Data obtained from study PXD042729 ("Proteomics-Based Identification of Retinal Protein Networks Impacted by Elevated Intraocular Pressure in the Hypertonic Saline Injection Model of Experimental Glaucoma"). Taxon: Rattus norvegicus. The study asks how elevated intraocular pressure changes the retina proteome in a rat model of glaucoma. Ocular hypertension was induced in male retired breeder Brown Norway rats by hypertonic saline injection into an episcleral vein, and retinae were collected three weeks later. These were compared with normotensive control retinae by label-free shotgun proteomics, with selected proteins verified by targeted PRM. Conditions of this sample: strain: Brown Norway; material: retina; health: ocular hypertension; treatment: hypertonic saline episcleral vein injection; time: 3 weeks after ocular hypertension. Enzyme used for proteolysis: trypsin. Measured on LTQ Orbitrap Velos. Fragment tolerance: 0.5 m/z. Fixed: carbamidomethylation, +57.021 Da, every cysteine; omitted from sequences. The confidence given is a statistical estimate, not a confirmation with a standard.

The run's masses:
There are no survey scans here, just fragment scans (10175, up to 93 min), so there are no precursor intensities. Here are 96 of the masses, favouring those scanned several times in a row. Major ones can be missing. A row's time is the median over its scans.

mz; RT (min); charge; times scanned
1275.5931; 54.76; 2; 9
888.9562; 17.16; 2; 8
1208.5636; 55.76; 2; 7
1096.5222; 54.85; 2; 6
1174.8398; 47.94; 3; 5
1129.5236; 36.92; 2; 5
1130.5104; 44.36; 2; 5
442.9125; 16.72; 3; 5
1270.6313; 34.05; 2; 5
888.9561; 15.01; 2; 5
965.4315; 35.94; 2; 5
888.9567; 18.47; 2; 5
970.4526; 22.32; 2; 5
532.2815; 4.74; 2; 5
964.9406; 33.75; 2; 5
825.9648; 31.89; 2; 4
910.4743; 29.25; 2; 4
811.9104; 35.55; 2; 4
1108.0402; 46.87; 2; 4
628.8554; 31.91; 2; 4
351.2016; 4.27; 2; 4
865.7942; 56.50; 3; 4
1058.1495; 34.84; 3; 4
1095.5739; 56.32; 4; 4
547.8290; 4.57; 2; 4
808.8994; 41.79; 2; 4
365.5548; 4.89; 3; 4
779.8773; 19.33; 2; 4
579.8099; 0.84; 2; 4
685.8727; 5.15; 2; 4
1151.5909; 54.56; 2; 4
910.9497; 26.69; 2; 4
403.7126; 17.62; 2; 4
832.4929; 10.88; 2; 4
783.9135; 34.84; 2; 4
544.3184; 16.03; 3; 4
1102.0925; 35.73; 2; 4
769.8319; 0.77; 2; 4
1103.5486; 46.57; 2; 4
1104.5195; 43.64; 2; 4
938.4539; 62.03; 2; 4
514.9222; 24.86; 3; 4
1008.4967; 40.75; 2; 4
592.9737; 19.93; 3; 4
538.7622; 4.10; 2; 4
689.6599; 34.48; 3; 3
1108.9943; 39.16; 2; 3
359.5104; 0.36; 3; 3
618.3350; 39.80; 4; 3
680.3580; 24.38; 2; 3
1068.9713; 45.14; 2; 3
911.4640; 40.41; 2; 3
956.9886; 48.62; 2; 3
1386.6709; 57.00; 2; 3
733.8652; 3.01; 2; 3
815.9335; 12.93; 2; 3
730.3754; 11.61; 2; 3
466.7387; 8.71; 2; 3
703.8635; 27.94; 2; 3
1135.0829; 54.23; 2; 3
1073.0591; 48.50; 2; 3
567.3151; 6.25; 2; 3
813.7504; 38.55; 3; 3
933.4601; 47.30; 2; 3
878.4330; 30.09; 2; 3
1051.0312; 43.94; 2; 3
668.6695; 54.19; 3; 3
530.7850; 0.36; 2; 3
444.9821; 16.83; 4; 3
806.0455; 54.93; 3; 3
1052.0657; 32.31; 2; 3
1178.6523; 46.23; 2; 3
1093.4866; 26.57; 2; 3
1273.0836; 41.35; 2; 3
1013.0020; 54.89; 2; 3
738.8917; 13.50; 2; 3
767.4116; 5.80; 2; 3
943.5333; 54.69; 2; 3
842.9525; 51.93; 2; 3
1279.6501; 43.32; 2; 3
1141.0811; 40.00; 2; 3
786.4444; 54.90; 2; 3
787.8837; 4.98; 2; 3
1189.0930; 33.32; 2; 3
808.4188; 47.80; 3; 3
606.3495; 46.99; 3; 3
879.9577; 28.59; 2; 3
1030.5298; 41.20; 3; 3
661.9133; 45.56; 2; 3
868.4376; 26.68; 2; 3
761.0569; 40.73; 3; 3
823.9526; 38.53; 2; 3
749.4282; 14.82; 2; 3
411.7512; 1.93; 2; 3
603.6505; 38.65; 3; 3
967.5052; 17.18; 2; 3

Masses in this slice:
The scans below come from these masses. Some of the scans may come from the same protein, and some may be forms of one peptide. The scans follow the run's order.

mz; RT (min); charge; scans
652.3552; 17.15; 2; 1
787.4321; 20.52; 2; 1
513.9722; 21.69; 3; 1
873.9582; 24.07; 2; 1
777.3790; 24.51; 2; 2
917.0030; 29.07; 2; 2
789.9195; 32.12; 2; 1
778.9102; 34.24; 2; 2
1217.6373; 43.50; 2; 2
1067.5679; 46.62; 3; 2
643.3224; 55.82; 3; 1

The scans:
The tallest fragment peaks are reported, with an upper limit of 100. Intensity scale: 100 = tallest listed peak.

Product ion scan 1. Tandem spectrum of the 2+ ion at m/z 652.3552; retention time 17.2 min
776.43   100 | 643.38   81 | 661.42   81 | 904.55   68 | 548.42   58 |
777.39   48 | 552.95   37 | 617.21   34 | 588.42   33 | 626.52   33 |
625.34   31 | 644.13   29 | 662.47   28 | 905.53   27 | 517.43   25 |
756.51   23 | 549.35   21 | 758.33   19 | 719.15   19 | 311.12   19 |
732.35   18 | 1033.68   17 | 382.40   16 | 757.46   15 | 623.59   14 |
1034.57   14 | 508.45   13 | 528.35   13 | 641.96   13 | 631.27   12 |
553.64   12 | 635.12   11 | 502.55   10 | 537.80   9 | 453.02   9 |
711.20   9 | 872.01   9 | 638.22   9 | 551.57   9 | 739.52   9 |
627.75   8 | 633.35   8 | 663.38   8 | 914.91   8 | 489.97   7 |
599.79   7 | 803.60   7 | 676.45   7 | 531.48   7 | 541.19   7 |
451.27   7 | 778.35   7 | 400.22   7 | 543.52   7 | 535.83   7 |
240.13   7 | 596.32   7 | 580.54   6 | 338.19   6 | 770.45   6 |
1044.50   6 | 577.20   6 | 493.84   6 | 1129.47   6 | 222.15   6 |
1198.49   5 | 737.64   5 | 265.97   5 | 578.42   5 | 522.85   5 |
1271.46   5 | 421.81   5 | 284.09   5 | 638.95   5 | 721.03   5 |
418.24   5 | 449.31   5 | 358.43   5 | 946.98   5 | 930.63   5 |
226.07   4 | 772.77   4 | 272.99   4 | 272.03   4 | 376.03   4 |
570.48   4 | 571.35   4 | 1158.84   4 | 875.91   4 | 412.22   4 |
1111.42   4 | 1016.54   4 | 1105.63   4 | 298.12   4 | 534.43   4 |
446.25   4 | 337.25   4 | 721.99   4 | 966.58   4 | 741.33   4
Explained peaks:
338.19	y2 +YR
451.27	y3 +L
548.42	y4 +P
661.42	y5 +L
776.43	y6 +D
904.55	y7 +K
453.02	y7^2
1033.68	y8 +E
517.43	y8^2
552.95	y9^2 +A
588.42	y10^2 +A
617.21	y11^2 +G
400.22	b5
528.35	b6 +K
756.51	b8 +DL
966.58	b10 +PL
508.45	y8-H2O^2
625.34	b7-H2O
739.52	b8-NH3
549.35	y4 M+1
662.47	y5 M+1
757.46	b8 M+1
777.39	y6 M+1
905.53	y7 M+1
1034.57	y8 M+1
Ranking: {"AGAAEKDLPLYR": "99%"}

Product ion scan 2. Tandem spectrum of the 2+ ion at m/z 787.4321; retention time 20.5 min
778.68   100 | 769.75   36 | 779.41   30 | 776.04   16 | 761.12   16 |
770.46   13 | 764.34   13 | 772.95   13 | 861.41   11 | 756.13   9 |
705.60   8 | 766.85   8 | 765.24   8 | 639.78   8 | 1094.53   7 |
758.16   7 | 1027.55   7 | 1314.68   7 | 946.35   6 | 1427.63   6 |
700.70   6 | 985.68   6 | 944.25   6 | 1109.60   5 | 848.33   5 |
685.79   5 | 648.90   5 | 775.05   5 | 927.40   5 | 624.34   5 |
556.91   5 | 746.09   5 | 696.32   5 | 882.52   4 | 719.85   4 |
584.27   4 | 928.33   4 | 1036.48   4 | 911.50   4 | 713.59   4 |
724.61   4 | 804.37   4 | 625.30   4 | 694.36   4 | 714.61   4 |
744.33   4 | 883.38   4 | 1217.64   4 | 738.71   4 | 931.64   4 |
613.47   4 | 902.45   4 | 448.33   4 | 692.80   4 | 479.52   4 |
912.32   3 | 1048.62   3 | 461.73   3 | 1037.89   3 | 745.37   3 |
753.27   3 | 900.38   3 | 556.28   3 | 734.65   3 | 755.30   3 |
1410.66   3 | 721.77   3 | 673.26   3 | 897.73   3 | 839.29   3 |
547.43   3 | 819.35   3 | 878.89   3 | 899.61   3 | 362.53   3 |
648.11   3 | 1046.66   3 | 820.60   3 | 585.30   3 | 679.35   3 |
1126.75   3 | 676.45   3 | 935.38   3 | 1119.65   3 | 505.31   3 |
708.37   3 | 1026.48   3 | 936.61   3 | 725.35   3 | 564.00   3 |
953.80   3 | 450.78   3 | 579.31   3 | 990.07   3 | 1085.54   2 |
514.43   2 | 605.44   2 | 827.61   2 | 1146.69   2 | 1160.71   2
Explained peaks:
448.33	y4
547.43	y5 +V
804.37	y7 +EQ
1046.66	y9 +LE
770.46	b7
899.61	b8 +E
1027.55	b9 +Q
1126.75	b10 +V
1314.68	b12 +ST
624.34	b6-NH3
882.52	b8-NH3
1109.60	b10-NH3
1410.66	b13-NH3
705.60	b13-H2O^2
613.47	a6
778.68	precursor-H2O^2
779.41	precursor-NH3^2
Ranking: {"QRVSGLEEQVSTLK": "99%"}

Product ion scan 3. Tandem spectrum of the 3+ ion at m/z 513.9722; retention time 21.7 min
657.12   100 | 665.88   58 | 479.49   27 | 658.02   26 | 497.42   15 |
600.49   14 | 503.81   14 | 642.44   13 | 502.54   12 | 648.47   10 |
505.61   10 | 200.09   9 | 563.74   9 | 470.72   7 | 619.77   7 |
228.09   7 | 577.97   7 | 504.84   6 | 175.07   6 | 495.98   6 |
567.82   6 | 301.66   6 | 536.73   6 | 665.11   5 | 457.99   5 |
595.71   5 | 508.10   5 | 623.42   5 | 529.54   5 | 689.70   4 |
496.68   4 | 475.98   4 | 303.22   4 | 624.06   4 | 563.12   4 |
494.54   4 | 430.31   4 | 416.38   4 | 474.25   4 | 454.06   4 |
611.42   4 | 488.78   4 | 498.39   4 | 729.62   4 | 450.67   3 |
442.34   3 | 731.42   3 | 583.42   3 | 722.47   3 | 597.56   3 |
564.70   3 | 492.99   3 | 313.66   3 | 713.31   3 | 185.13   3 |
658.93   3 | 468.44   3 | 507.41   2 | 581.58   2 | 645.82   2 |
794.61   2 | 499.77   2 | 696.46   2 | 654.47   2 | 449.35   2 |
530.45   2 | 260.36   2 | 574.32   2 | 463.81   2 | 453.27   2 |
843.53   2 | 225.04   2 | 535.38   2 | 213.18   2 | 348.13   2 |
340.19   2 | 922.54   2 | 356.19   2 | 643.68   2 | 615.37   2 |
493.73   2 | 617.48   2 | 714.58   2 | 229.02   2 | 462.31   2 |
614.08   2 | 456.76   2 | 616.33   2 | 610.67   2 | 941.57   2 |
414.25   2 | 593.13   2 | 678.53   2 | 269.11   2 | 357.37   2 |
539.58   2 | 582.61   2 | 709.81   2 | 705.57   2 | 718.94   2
Explained peaks:
175.07	y1 +R
303.22	y2 +K
416.38	y3 +L
729.62	y6 +EAI
657.12	y11^2
228.09	b2 +NI
497.42	b4 +LR
479.49	b4-H2O
200.09	a2
600.49	y5 or y10^2
498.39	b4 M+1
Ranking: {"NILREGQEAILKR": "99%"}

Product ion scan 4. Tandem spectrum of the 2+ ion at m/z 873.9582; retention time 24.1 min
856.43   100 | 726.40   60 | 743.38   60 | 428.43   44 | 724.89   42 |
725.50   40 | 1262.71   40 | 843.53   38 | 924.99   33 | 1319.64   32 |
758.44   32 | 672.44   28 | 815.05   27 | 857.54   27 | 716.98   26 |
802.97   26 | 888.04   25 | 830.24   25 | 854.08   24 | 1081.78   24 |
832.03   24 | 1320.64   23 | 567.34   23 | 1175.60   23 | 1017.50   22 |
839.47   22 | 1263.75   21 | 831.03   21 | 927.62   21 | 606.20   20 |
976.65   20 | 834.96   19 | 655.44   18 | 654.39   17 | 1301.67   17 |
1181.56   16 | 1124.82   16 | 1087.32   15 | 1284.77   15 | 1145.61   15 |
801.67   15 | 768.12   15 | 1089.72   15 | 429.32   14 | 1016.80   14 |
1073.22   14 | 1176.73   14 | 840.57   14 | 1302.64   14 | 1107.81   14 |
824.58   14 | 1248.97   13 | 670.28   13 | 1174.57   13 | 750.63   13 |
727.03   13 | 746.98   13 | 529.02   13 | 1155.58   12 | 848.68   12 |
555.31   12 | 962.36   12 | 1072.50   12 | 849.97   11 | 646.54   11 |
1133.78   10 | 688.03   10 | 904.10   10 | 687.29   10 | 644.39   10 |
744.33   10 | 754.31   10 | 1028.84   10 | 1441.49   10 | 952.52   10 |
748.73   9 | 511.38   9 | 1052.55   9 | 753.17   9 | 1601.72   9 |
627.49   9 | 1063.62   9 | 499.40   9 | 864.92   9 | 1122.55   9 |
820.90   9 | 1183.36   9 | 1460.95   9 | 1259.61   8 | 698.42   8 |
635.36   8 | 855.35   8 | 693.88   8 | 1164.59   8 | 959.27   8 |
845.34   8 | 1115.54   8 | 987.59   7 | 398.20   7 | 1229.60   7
Explained peaks:
428.43	y4
499.40	y5 +A
987.59	y9
1175.60	y11 +ST
1262.71	y12 +S
768.12	y15^2 +SNA
1319.64	b13
555.31	b6-NH3
743.38	b8-NH3
843.53	b9-H2O
1301.67	b13-H2O
864.92	precursor-H2O^2
429.32	y4 M+1
744.33	b8-NH3 M+1
1176.73	y11 M+1
1263.75	y12 M+1
1320.64	b13 M+1
Ranking: {"IVSNASSTTNCLAPLAK": "90%"}

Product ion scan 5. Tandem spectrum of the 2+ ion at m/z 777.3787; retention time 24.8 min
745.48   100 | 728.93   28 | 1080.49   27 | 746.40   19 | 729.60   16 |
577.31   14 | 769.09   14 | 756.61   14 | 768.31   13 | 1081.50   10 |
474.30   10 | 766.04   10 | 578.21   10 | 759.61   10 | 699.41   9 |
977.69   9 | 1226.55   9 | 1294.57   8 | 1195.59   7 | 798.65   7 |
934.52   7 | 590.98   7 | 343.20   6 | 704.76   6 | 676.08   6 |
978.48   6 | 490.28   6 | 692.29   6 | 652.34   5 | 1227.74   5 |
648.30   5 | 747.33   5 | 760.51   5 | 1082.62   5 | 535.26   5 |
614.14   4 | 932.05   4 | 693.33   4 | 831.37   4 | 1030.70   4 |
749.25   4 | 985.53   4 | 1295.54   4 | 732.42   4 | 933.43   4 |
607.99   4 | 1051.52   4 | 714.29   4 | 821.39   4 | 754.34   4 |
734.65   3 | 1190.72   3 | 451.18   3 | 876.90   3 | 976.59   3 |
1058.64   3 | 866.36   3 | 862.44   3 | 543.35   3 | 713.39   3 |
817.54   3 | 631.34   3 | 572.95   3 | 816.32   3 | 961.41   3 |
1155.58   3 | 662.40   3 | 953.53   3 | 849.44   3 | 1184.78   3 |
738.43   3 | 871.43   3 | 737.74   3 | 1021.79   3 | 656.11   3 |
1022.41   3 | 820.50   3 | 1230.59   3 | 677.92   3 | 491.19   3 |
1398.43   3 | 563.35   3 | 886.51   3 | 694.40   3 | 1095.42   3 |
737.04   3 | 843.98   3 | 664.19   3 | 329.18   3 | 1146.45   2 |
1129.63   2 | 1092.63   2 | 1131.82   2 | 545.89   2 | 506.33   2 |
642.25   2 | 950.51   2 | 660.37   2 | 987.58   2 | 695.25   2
Explained peaks:
343.20	y3 +PAR
490.28	y4 +F
577.31	y5 +S
692.29	y6 +D
933.43	y8 +LQ
1080.49	y9 +M(+15.99)
1195.59	y10 +D
1294.57	y11 +V
474.30	b4
862.44	b7 +M(+15.99)LQ
768.31	precursor-H2O^2
1081.50	y9 M+1
1295.54	y11 M+1
Ranking: {"KMVDM(+15.99)LQDSFPAR": "99%"}

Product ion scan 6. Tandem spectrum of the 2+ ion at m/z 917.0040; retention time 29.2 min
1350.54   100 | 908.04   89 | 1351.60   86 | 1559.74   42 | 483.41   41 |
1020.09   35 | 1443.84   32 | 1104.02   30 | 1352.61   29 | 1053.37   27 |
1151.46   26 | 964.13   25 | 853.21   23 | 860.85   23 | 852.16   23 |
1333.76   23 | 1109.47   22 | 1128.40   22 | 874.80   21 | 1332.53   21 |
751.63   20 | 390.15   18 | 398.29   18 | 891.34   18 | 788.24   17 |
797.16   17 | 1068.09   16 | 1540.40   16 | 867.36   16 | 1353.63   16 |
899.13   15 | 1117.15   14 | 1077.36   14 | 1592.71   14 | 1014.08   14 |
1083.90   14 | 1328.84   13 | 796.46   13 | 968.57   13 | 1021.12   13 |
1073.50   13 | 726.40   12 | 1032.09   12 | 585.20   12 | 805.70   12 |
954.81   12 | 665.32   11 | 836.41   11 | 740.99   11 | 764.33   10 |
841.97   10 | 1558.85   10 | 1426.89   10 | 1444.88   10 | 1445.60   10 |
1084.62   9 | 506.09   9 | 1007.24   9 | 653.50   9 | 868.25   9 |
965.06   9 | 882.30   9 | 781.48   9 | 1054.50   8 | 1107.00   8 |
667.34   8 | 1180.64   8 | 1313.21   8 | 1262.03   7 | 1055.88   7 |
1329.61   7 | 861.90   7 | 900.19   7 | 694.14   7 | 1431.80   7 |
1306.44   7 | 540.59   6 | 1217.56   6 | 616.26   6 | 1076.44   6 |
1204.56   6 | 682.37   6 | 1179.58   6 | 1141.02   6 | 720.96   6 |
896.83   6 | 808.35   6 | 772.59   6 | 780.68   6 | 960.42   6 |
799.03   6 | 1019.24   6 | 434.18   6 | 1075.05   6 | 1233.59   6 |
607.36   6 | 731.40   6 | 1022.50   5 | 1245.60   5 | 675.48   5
Explained peaks: no ion series assigned
Ranking: none found

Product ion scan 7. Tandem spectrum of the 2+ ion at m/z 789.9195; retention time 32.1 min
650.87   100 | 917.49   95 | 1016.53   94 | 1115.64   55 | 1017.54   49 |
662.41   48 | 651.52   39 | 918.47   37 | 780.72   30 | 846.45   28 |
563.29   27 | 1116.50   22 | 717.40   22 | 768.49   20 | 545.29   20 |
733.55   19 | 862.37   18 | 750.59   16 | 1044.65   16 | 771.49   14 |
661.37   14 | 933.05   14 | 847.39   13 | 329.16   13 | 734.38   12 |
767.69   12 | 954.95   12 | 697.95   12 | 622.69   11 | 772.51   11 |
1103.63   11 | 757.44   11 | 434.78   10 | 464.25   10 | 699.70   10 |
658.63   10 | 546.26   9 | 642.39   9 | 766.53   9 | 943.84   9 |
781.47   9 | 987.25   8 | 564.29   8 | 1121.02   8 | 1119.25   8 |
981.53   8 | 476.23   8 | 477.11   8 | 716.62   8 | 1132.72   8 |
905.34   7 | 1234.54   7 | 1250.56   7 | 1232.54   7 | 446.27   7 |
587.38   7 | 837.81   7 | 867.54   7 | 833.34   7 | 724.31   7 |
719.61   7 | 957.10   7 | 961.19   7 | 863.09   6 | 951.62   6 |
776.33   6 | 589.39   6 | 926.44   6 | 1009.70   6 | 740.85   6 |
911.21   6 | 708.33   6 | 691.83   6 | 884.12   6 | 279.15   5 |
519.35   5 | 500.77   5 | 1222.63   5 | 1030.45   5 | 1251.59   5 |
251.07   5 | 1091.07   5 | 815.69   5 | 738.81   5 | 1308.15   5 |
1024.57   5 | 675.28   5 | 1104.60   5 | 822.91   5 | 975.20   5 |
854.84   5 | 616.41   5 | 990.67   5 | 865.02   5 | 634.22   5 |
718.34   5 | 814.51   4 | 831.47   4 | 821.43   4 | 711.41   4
Explained peaks:
329.16	y3 +GPR
476.23	y4 +F
589.39	y5 +L
717.40	y6 +Q
846.45	y7 +E
917.49	y8 +A
1016.53	y9 +V
1115.64	y10 +V
650.87	y12^2 +GK
279.15	b2 +YD
464.25	b4 +GK
563.29	b5 +V
662.41	b6 +V
862.37	b8 +AE
1103.63	b10 +QL
1250.56	b11 +F
446.27	b4-H2O
545.29	b5-H2O
1232.54	b11-H2O
251.07	a2
1222.63	a11
780.72	precursor-H2O^2
564.29	b5 M+1
718.34	y6 M+1
847.39	y7 M+1
918.47	y8 M+1
1017.54	y9 M+1
1104.60	b10 M+1
1116.50	y10 M+1
1251.59	b11 M+1
Ranking: {"YDGKVVAEQLFGPR": "99%"}

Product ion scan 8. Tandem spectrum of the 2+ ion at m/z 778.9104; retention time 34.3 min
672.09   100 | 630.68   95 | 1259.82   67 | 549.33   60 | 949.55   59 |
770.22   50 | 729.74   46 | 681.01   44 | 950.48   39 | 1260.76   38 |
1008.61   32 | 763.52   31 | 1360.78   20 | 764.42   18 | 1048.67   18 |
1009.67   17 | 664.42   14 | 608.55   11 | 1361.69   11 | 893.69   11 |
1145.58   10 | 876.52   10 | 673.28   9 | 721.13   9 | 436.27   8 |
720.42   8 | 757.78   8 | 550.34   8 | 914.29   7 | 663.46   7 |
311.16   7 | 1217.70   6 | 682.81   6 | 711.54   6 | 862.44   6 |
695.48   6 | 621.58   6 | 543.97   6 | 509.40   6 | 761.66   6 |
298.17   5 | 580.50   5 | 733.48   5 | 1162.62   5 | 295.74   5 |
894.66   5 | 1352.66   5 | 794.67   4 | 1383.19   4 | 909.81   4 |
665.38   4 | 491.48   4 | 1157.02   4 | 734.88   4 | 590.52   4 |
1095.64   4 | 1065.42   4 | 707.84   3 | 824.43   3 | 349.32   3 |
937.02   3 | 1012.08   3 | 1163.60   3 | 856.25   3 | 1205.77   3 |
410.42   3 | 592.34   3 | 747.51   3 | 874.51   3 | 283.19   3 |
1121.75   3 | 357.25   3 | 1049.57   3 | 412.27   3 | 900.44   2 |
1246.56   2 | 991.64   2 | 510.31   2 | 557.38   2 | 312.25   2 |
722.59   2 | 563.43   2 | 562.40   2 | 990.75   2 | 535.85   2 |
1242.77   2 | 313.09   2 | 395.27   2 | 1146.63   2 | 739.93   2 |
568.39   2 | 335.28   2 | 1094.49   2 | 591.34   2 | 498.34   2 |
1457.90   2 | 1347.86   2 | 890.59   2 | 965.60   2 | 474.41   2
Explained peaks:
335.28	y2 +CR
436.27	y3 +T
549.33	y4 +L
664.42	y5 +D
763.52	y6 +V
862.44	y7 +V
949.55	y8 +S
1048.67	y9 +V
1162.62	y10 +N
1259.82	y11 +P
630.68	y11^2
1360.78	y12 +T
681.01	y12^2
729.74	y13^2 +P
395.27	b4
509.40	b5 +N
608.55	b6 +V
695.48	b7 +S
794.67	b8 +V
893.69	b9 +V
1008.61	b10 +D
1121.75	b11 +L
1145.58	y10-NH3
1242.77	y11-NH3
672.09	y12-H2O^2
491.48	b5-H2O
590.52	b6-H2O
876.52	b9-NH3
991.64	b10-NH3
1205.77	b12-NH3
580.50	a6
770.22	precursor-H2O^2
510.31	b5 M+1
550.34	y4 M+1
665.38	y5 M+1
764.42	y6 M+1
894.66	b9 M+1
950.48	y8 M+1
1009.67	b10 M+1
1049.57	y9 M+1
1146.63	y10-NH3 M+1
1163.60	y10 M+1
1260.76	y11 M+1
1361.69	y12 M+1
Ranking: {"VPTPNVSVVDLTCR": "99%"}

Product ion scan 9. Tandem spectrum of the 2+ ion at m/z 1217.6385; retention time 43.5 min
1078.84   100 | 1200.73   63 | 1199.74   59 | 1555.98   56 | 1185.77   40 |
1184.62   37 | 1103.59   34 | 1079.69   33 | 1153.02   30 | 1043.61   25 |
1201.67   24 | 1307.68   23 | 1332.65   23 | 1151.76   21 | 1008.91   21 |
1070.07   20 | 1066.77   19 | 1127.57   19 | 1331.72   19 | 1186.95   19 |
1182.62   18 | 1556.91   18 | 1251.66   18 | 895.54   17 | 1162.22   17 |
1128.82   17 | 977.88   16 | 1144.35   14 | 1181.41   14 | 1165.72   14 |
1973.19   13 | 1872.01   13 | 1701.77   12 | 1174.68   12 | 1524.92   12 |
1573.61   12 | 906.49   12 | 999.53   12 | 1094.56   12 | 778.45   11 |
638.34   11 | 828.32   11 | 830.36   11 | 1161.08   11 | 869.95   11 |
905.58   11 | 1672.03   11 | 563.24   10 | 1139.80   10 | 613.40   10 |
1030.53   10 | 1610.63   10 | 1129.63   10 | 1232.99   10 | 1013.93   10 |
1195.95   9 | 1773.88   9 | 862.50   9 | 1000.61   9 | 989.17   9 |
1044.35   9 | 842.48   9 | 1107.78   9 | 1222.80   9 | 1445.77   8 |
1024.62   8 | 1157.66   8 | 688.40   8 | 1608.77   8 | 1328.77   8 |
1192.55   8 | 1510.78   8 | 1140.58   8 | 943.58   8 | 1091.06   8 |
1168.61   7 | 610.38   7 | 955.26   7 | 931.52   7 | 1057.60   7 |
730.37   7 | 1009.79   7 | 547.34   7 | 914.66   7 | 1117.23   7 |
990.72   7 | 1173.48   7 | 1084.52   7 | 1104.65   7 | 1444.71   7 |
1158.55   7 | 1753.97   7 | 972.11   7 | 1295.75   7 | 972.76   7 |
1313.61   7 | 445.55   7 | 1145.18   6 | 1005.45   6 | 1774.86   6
Compared with scan 7, the neutral mass is about 855.44 Da heavier. Recurring here: scan 7's b5, b8 and b10. Shifted by that mass: that scan's y3 to 1184.62 (y11 here), y4 to 1331.72 (y12 here), y5 to 1444.71 (y13 here), y7 to 1701.77 (y15 here), y9 to 1872.01 (y17 here).
Explained peaks:
547.34	y5
1030.53	y9
1127.57	y10 +P
1184.62	y11 +G
1331.72	y12 +F
1444.71	y13 +L
1701.77	y15 +EQ
1872.01	y17 +VA
1078.84	y20^2 +GKV
563.24	b5
862.50	b8 +VAE
1103.59	b10 +QL
1307.68	b12 +FG
1313.61	y12-H2O
1104.65	b10 M+1
Ranking: {"YDGKVVAEQLFGPRVEVENTAL": "99%"}

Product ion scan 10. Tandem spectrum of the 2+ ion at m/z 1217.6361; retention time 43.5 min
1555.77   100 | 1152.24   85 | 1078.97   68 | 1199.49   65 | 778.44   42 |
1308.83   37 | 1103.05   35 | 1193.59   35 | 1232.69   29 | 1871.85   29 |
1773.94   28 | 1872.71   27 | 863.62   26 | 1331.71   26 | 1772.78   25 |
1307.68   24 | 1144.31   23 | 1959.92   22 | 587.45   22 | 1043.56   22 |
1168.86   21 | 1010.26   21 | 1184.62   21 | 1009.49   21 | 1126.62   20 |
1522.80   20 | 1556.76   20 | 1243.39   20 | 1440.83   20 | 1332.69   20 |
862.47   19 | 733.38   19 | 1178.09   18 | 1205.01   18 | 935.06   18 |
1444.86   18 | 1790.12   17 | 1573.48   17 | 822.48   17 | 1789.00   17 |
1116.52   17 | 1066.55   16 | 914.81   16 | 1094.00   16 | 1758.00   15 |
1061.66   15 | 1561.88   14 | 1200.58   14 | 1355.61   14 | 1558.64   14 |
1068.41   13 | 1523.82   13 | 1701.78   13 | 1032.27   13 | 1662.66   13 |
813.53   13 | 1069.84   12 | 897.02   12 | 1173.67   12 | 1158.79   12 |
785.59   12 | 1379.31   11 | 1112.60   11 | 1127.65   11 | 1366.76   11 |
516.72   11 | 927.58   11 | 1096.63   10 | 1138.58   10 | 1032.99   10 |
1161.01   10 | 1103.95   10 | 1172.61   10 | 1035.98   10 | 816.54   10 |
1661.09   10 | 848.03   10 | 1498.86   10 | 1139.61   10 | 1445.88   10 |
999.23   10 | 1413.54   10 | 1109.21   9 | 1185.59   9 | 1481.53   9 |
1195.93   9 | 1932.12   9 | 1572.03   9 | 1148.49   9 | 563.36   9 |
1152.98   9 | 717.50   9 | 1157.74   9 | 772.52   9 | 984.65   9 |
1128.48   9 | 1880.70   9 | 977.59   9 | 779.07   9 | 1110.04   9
Same precursor as scan 9 and at about the same time. The peaks in common include that scan's b8, b12, y11, y12, y13, y15, y17 and y20^2.
Explained peaks:
1184.62	y11
1331.71	y12 +F
1444.86	y13 +L
1701.78	y15 +EQ
1772.78	y16 +A
1871.85	y17 +V
1078.97	y20^2 +GKV
563.36	b5
733.38	b7 +VA
862.47	b8 +E
1307.68	b12
1789.00	b16
1152.24	b21^2
1555.77	y14-NH3
1232.69	b11-H2O
1185.59	y11 M+1
1332.69	y12 M+1
1445.88	y13 M+1
1556.76	y14-NH3 M+1
1773.94	y16 M+1
1790.12	b16 M+1
1872.71	y17 M+1
Ranking: {"YDGKVVAEQLFGPRVEVENTAL": "99%"}

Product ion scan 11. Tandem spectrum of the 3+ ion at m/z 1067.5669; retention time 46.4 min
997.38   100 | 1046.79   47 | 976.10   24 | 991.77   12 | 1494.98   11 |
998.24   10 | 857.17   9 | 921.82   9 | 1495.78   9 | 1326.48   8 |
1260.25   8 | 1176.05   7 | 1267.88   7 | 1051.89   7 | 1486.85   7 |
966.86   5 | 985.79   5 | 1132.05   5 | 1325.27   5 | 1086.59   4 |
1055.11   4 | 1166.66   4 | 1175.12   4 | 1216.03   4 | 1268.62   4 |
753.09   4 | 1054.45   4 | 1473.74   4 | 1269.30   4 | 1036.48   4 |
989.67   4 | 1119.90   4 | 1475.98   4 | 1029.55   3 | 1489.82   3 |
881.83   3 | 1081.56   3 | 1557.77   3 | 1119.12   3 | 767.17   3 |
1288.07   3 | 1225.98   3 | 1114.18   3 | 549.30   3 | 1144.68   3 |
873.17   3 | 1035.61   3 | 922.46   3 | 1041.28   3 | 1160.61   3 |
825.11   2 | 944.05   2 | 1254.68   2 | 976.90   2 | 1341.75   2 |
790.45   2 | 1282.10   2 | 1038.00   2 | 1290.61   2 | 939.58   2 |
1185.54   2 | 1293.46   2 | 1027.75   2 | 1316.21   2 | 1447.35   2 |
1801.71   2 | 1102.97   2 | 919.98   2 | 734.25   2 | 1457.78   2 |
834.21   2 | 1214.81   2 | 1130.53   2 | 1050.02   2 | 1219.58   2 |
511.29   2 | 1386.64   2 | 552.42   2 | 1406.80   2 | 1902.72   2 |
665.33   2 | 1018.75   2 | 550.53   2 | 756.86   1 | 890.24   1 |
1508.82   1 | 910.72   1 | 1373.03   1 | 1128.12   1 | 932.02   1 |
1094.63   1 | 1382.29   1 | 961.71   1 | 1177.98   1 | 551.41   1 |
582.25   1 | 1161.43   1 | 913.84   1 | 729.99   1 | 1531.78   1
Explained peaks:
549.30	y4
857.17	y15^2
1175.12	y21^2
1267.88	y23^2 +GK
1325.27	y24^2 +N(+0.98)
1494.98	y27^2 +PEL
1341.75	b13
1269.30	b24^2
1326.48	b25^2 +D
921.82	y25^3 or y16-H2O^2
Ranking: {"VIPELN(+0.98)GKLTGM(+15.99)AFRVPTPNVSVVDLTCR": "50%", "VIPELNGKLTGM(+15.99)AFRVPTPN(+0.98)VSVVDLTCR": "40%"}
Too few site-determining ions to place the modification firmly.

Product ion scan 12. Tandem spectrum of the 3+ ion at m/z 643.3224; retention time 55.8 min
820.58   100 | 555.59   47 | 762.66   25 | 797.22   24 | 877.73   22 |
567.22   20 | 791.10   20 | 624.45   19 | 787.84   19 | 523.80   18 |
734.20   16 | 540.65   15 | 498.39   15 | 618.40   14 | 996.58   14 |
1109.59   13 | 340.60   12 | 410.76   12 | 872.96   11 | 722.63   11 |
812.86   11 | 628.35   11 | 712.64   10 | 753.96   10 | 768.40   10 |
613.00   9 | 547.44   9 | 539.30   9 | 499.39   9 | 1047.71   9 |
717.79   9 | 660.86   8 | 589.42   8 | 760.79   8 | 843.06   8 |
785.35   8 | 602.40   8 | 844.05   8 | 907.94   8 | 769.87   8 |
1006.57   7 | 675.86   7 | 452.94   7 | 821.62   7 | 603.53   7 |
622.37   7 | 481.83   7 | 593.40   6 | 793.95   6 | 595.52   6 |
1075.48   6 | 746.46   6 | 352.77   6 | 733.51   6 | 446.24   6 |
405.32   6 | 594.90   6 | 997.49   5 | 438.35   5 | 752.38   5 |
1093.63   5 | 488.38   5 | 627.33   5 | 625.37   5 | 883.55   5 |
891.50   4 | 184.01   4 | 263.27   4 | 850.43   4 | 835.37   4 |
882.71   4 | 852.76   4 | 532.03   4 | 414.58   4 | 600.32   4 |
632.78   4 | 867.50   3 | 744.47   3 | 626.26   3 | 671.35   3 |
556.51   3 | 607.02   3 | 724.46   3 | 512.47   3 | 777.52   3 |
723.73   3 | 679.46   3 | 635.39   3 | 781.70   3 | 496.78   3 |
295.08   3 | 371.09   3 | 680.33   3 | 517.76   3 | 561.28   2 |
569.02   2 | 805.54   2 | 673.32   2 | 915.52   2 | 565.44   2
Explained peaks:
488.38	y4
635.39	y5 +M(+15.99)
762.66	y13^2
907.94	y15^2 +QY
405.32	b3 +LQY
744.47	b6 +PEL
891.50	b7 +F
1006.57	b8 +D
1093.63	b9 +S
547.44	b9^2
820.58	b14^2
877.73	b15^2 +L
Ranking: {"LQYPELFDSLSM(+15.99)EALR": "90%"}

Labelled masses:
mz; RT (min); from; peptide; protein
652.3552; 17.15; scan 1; AGAAEKDLPLYR; Eno2
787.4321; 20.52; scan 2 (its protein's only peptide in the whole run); QRVSGLEEQVSTLK; Crocc (rests on one peptide)
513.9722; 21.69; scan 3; NILREGQEAILKR; Dcps
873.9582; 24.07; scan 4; IVSNASSTTNCLAPLAK; a variant or close relative of Gapdh
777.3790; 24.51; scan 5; KMVDM(+15.99)LQDSFPAR; Rlbp1
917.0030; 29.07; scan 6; no label; -
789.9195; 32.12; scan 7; YDGKVVAEQLFGPR; Rlbp1
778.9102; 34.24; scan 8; VPTPNVSVVDLTCR; Gapdh (or a close relative)
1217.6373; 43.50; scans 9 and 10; YDGKVVAEQLFGPRVEVENTAL; Rlbp1
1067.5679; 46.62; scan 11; VIPELN(+0.98)GKLTGM(+15.99)AFRVPTPNVSVVDLTCR (site uncertain); Gapdh (or a close relative)
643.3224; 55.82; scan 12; LQYPELFDSLSM(+15.99)EALR; Rlbp1

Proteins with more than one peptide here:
- Scans 4, 8 and 11: 3 peptides of Glyceraldehyde-3-phosphate dehydrogenase (Gapdh, P04797) or of its close relatives.
- Scans 5, 7, 9, 10 and 12: 4 peptides of Retinaldehyde-binding protein 1 (Rlbp1, A6JC48). These scans cover residues 122-137, 222-234 and 296-317 of its 317 residues.